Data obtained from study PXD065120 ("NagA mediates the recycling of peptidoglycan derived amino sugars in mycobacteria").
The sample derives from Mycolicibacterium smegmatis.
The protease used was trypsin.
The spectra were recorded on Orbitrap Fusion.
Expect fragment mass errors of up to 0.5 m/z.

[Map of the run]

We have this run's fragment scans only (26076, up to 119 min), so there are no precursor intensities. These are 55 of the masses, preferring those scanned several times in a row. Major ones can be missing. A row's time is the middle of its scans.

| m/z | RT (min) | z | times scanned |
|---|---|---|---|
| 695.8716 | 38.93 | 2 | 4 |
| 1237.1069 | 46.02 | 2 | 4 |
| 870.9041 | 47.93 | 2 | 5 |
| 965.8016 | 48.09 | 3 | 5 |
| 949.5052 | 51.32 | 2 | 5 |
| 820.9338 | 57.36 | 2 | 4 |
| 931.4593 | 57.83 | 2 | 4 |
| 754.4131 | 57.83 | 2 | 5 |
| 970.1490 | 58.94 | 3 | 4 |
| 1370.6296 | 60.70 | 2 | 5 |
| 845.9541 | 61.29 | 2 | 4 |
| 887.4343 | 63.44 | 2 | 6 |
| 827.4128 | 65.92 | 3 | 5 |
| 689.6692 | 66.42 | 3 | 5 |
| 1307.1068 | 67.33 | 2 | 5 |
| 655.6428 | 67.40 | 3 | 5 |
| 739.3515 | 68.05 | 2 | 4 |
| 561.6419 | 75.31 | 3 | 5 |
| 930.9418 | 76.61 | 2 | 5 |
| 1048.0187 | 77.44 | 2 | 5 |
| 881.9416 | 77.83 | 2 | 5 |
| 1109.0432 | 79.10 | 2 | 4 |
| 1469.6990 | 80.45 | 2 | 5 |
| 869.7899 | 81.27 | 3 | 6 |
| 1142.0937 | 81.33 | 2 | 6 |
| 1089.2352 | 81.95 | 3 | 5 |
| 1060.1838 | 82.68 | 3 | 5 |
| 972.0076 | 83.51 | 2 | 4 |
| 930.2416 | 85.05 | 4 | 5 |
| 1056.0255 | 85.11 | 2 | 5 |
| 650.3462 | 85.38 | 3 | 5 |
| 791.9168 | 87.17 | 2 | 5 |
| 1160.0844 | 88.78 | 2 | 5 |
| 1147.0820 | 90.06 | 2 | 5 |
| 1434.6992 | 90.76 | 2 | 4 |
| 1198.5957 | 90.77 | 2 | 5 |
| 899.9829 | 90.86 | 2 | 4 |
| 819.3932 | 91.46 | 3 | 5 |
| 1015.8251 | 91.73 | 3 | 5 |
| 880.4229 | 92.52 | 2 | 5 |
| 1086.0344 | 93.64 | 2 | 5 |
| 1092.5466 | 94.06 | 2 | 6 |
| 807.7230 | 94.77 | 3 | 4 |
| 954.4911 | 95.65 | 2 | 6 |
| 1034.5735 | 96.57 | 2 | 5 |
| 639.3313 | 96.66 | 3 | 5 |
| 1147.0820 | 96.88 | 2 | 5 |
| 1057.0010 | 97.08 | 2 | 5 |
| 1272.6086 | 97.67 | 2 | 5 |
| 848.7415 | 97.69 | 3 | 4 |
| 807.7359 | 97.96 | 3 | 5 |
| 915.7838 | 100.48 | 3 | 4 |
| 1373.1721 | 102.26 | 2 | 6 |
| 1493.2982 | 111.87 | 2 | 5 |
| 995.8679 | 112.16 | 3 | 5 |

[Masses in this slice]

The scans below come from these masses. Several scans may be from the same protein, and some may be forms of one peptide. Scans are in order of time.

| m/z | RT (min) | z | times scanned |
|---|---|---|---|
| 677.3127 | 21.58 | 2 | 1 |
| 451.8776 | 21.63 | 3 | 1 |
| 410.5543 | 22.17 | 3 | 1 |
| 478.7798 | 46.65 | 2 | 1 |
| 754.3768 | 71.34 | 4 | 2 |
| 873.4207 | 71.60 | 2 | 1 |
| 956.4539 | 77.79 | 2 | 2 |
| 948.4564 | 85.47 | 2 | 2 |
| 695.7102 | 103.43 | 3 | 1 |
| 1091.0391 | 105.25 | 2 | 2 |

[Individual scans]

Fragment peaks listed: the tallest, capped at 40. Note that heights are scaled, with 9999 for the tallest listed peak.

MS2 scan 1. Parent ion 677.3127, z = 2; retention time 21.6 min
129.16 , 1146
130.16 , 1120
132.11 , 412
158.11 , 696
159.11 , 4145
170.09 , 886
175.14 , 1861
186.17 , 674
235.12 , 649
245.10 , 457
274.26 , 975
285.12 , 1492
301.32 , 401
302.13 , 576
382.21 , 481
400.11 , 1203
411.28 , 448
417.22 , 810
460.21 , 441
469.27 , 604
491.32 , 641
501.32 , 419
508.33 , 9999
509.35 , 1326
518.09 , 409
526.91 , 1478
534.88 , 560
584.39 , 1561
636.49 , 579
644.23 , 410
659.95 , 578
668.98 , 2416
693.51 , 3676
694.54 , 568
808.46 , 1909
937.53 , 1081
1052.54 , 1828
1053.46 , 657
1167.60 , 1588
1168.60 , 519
Fragment matches: 175.14: y1 +R; 274.26: y2 +V; 411.28: y3 +H; 508.33: y4 +P; 636.49: y5 +K; 693.51: y6 +G; 808.46: y7 +D; 937.53: y8 +E; 469.27: y8++; 1052.54: y9 +D; 526.91: y9++; 1167.60: y10 +D; 584.39: y10++; 302.13: b2 +WD; 417.22: b3 +D; 158.11: y1-NH3; 491.32: y4-NH3; 285.12: b2-NH3; 644.23: b5-NH3; 509.35: y4 M+1; 694.54: y6 M+1; 1053.46: y9 M+1; 1168.60: y10 M+1
Best candidate: WDDEDGKPHVR
Chance of being right: 99%
From: O-phosphoserine sulfhydrylase (cysM, A0R1X2)

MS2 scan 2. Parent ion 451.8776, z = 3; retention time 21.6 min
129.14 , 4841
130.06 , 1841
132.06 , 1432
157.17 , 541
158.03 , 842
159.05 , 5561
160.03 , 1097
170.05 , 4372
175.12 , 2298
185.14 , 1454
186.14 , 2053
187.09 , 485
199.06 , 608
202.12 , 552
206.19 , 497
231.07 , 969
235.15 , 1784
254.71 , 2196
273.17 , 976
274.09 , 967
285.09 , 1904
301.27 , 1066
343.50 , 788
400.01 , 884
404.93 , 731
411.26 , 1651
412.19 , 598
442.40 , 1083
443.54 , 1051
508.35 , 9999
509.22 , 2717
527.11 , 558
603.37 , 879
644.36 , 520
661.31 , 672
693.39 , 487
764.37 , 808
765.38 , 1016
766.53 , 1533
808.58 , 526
Same neutral mass as scan 1, in a different charge state and at about the same time. Recurring here: scan 1's y1, y3, y4, y6, y7 and y9++.
Fragment matches: 175.12: y1 +R; 411.26: y3 +HV; 206.19: y3++; 508.35: y4 +P; 254.71: y4++; 693.39: y6 +GK; 808.58: y7 +D; 404.93: y7++; 527.11: y9++ +DE; 661.31: b5; 157.17: y1-H2O; 158.03: y1-NH3; 159.05: W immonium; 412.19: y3 M+1; 509.22: y4 M+1
Best candidate: WDDEDGKPHVR
Chance of being right: 99%
From: O-phosphoserine sulfhydrylase (cysM, A0R1X2)

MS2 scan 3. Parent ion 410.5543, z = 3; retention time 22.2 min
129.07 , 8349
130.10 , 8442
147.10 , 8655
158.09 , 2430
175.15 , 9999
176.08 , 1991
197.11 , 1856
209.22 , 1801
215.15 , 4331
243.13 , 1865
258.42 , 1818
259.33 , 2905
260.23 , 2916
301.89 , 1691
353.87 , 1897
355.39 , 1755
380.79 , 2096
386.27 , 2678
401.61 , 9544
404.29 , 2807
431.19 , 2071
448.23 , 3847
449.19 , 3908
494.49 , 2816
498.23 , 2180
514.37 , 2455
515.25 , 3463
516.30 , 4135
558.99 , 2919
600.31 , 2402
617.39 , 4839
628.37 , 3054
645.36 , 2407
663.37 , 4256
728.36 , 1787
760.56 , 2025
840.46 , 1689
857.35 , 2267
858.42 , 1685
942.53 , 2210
Fragment matches: 147.10: y1 +K; 260.23: y2 +I; 404.29: y4 +GS; 301.89: y6++ +PT; 494.49: y9++ +DRN; 558.99: y10++ +E; 243.13: b2 +LE; 514.37: b4 +DR; 628.37: b5 +N; 129.07: y1-H2O; 386.27: y4-H2O; 215.15: a2
Best candidate: LEDRNPTGSIK
Chance of being right: 99%
From: O-phosphoserine sulfhydrylase (cysM, A0R1X2)

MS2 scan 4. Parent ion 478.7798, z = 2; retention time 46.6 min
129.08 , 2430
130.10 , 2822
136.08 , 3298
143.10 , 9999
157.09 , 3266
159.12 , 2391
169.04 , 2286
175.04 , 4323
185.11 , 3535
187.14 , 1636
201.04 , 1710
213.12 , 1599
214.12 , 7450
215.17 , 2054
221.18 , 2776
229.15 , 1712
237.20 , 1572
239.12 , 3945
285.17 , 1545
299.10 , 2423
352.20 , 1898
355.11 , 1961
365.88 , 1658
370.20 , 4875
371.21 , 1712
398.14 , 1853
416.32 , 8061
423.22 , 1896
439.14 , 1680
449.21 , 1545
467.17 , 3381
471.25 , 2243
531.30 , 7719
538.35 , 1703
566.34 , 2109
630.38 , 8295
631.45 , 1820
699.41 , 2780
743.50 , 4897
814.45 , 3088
Fragment matches: 175.04: y1 +R; 416.32: y4 +LAG; 531.30: y5 +D; 630.38: y6 +V; 743.50: y7 +L; 814.45: y8 +A; 143.10: b2 +AA; 214.12: b3 +A; 157.09: y1-H2O; 285.17: y3-H2O; 631.45: y6 M+1
Best candidate: AAALVDLAGR
Chance of being right: 99%
From: Shikimate-5-dehydrogenase (aroE, A0QWQ7)

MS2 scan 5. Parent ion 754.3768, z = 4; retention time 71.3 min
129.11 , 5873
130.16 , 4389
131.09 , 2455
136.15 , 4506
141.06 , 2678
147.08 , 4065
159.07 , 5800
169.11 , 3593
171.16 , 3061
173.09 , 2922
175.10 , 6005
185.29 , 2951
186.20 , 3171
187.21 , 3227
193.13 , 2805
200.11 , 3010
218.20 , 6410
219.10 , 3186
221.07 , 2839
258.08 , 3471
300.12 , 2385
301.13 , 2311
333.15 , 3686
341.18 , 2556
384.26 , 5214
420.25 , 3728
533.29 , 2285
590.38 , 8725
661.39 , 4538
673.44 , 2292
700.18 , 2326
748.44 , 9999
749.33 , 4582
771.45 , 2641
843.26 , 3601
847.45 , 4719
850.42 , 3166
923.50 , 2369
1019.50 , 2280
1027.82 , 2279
Fragment matches: 147.08: y1 +K; 218.20: y2 +A; 333.15: y3 +D; 420.25: y4 +S; 533.29: y5 +L; 590.38: y6 +G; 661.39: y7 +A; 748.44: y8 +S; 847.45: y9 +V; 923.50: y27+++; 384.26: b3 +VFH; 850.42: b7; 843.26: b15++; 1027.82: b19++; 129.11: y1-H2O; 200.11: y2-H2O; 749.33: y8 M+1
Best candidate: VFHHTEVDDKFSGQGLAGELVSAGLSDAK
Chance of being right: 99%
From: Acetyltransferase-like protein (MSMEI_0349, I7F5E0)

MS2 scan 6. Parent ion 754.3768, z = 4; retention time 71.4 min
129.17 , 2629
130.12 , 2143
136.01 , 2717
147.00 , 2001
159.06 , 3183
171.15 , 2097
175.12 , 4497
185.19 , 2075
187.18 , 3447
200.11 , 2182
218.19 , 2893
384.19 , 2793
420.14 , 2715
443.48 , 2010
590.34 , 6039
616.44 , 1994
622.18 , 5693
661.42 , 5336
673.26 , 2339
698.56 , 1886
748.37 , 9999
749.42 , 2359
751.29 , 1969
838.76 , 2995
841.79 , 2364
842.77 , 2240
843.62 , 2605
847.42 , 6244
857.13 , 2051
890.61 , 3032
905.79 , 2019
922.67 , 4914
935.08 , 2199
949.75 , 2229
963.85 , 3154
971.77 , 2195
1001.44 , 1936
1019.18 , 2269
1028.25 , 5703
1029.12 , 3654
Same precursor as scan 5 and at about the same time. The peaks in common include that scan's b19++, y1, y2, y4, y6, y7, y8 and y9.
Fragment matches: 147.00: y1 +K; 218.19: y2 +A; 420.14: y4 +SD; 590.34: y6 +GL; 661.42: y7 +A; 748.37: y8 +S; 847.42: y9 +V; 384.19: b3 +VFH; 622.18: b5 +HT; 751.29: b6 +E; 935.08: b17++; 963.85: b18++ +G; 1028.25: b19++ +E; 129.17: y1-H2O; 200.11: y2-H2O; 890.61: b16-H2O++; 1019.18: b19-H2O++; 749.42: y8 M+1
Best candidate: VFHHTEVDDKFSGQGLAGELVSAGLSDAK
Chance of being right: 99%
From: Acetyltransferase-like protein (MSMEI_0349, I7F5E0)

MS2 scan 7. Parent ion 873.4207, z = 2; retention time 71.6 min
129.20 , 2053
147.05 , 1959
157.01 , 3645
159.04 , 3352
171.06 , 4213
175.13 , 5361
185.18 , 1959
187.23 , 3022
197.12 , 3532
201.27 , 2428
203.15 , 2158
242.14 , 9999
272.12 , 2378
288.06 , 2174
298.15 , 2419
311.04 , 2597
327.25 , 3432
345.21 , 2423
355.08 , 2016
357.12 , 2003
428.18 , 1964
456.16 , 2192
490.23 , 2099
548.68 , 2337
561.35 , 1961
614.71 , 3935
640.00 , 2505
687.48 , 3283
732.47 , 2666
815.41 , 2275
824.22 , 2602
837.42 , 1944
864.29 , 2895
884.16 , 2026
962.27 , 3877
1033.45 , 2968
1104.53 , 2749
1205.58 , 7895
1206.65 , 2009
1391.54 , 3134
Fragment matches: 175.13: y1 +R; 345.21: y3 +AV; 732.47: y6 +EEE; 962.27: y8 +DD; 1033.45: y9 +A; 1104.53: y10 +A; 1205.58: y11 +T; 1391.54: y12 +W; 171.06: b2 +LG; 242.14: b3 +A; 355.08: b4 +I; 157.01: y1-H2O; 456.16: y4-H2O; 687.48: y12-H2O++; 327.25: y3-H2O or a4; 864.29: prec-H2O++; 159.04: W immonium; 1206.65: y11 M+1
Best candidate: LGAIWTAADDEEEAVR
Chance of being right: 99%
From: Zinc finger CGNR domain-containing protein (MSMEG_1531, A0QSM5)

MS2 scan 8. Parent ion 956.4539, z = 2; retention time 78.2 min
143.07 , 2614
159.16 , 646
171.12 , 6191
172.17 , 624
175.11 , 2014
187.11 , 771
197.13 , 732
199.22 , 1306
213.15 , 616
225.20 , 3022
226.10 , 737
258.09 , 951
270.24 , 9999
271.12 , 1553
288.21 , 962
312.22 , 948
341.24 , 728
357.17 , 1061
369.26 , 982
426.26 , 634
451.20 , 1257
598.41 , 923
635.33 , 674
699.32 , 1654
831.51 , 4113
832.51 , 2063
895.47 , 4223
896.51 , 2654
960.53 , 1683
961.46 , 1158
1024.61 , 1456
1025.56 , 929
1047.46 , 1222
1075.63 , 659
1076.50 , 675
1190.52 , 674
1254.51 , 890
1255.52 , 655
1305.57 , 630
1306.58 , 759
Fragment matches: 175.11: y1 +R; 288.21: y2 +L; 451.20: y3 +Y; 598.41: y4 +M[Oxidation]; 699.32: y5 +T; 895.47: y7 +PV; 1024.61: y8 +E; 1254.51: y10 +DD; 171.12: b2 +GL; 369.26: b4 +VV; 143.07: a2; 341.24: a4; 270.24: b3 or y2-H2O; 896.51: y7 M+1; 1025.56: y8 M+1; 1255.52: y10 M+1
Best candidate: GLVVSSDDDEPVTM[Oxidation]YLR
Chance of being right: 99%
From: DNA-directed RNA polymerase subunit alpha (rpoA, A0QSL8)

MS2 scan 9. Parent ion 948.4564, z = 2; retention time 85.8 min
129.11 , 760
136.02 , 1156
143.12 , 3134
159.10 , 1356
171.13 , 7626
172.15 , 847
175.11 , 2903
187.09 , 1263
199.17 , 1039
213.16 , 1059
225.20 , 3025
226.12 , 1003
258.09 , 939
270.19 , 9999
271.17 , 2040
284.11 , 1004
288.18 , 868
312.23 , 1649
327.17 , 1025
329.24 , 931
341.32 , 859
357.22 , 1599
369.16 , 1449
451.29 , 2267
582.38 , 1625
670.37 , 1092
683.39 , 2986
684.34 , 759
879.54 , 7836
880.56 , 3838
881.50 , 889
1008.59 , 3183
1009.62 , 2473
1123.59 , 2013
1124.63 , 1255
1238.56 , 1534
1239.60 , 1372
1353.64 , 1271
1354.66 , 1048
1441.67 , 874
Relative to scan 8, the neutral mass is about 15.99 Da lighter. The peaks in common include that scan's b2, b4, y1, y2 and y3. Shifted by that mass: scan 8's y4 to 582.38, y5 to 683.39, y7 to 879.54, y8 to 1008.59, y10 to 1238.56.
Fragment matches: 175.11: y1 +R; 288.18: y2 +L; 451.29: y3 +Y; 582.38: y4 +M; 683.39: y5 +T; 879.54: y7 +PV; 1008.59: y8 +E; 1123.59: y9 +D; 1238.56: y10 +D; 1353.64: y11 +D; 171.13: b2 +GL; 270.19: b3 +V; 369.16: b4 +V; 143.12: a2; 341.32: a4; 136.02: Y immonium; 684.34: y5 M+1; 880.56: y7 M+1; 1009.62: y8 M+1; 1124.63: y9 M+1; 1239.60: y10 M+1; 1354.66: y11 M+1
Best candidate: GLVVSSDDDEPVTMYLR
Chance of being right: 99%
From: DNA-directed RNA polymerase subunit alpha (rpoA, A0QSL8)

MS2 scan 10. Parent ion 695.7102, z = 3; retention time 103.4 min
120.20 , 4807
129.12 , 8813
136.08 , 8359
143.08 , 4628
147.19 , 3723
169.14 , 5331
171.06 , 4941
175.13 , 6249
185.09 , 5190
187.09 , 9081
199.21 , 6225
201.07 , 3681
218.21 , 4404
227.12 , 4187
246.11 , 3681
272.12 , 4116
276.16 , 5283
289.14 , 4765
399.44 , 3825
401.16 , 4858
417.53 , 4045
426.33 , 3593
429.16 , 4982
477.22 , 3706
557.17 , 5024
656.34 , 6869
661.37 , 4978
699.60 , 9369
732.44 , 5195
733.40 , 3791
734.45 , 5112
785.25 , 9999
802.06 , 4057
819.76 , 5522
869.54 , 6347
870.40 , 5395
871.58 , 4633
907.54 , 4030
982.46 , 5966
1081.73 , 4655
Fragment matches: 147.19: y1 +K; 218.21: y2 +A; 289.14: y3 +A; 477.22: y5 +GM; 661.37: y7 +AL; 732.44: y8 +A; 869.54: y9 +H; 982.46: y10 +L; 1081.73: y11 +V; 656.34: y14++ +TGA; 699.60: y15++ +S; 187.09: b2 +EG; 129.12: y1-H2O; 272.12: a3; 120.20: F immonium
Best candidate: EGIFAGISTGAVLHAALGMAAK
Chance of being right: 99%
From: O-phosphoserine sulfhydrylase (cysM, A0R1X2)

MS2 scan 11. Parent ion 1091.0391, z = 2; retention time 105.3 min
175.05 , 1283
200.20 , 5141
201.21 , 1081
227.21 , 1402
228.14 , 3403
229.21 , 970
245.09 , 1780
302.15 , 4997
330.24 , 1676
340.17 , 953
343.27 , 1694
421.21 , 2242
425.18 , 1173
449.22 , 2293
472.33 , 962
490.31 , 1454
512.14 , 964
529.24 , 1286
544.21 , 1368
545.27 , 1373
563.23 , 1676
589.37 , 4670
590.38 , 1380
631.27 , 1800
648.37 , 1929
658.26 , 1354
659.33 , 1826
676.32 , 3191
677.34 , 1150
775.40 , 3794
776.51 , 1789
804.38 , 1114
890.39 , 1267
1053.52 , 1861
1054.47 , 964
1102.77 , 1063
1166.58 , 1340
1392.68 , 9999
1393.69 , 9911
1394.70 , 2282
Fragment matches: 175.05: y1 +R; 490.31: y4 +LTT; 589.37: y5 +V; 775.40: y7 +AD; 890.39: y8 +D; 1053.52: y9 +Y; 1166.58: y10 +L; 1392.68: y12 +PE; 228.14: b2 +NI; 343.27: b3 +D; 529.24: b5 +EG; 676.32: b6 +F; 512.14: b5-NH3; 658.26: b6-H2O; 659.33: b6-NH3; 200.20: a2; 472.33: y4-H2O or b4; 648.37: y11++ or a6; 590.38: y5 M+1; 677.34: b6 M+1; 776.51: y7 M+1; 1054.47: y9 M+1; 1393.69: y12 M+1
Best candidate: NIDEGFIPELYDADVLTTR
Chance of being right: 99%
From: O-phosphoserine sulfhydrylase (cysM, A0R1X2)

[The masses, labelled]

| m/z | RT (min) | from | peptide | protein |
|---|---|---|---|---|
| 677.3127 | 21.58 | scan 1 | WDDEDGKPHVR | cysM |
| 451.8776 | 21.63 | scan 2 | WDDEDGKPHVR | cysM |
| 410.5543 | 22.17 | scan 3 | LEDRNPTGSIK | cysM |
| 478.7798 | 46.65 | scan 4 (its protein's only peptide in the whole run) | AAALVDLAGR | aroE (rests on one peptide) |
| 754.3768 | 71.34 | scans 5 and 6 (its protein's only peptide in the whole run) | VFHHTEVDDKFSGQGLAGELVSAGLSDAK | Acetyltransferase-like protein (I7F5E0) (rests on one peptide) |
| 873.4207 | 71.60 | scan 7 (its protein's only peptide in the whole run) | LGAIWTAADDEEEAVR | Zinc finger CGNR domain-containing protein (A0QSM5) (rests on one peptide) |
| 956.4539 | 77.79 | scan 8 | GLVVSSDDDEPVTM[Oxidation]YLR | rpoA |
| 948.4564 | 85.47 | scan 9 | GLVVSSDDDEPVTMYLR | rpoA |
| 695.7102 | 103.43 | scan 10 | EGIFAGISTGAVLHAALGMAAK | cysM |
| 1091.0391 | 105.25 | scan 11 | NIDEGFIPELYDADVLTTR | cysM |

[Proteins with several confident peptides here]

- Scans 1, 2, 3, 10 and 11: 4 peptides of O-phosphoserine sulfhydrylase (cysM, A0R1X2). These scans cover residues 26-36, 41-51, 221-239 and 258-279 of its 323 residues.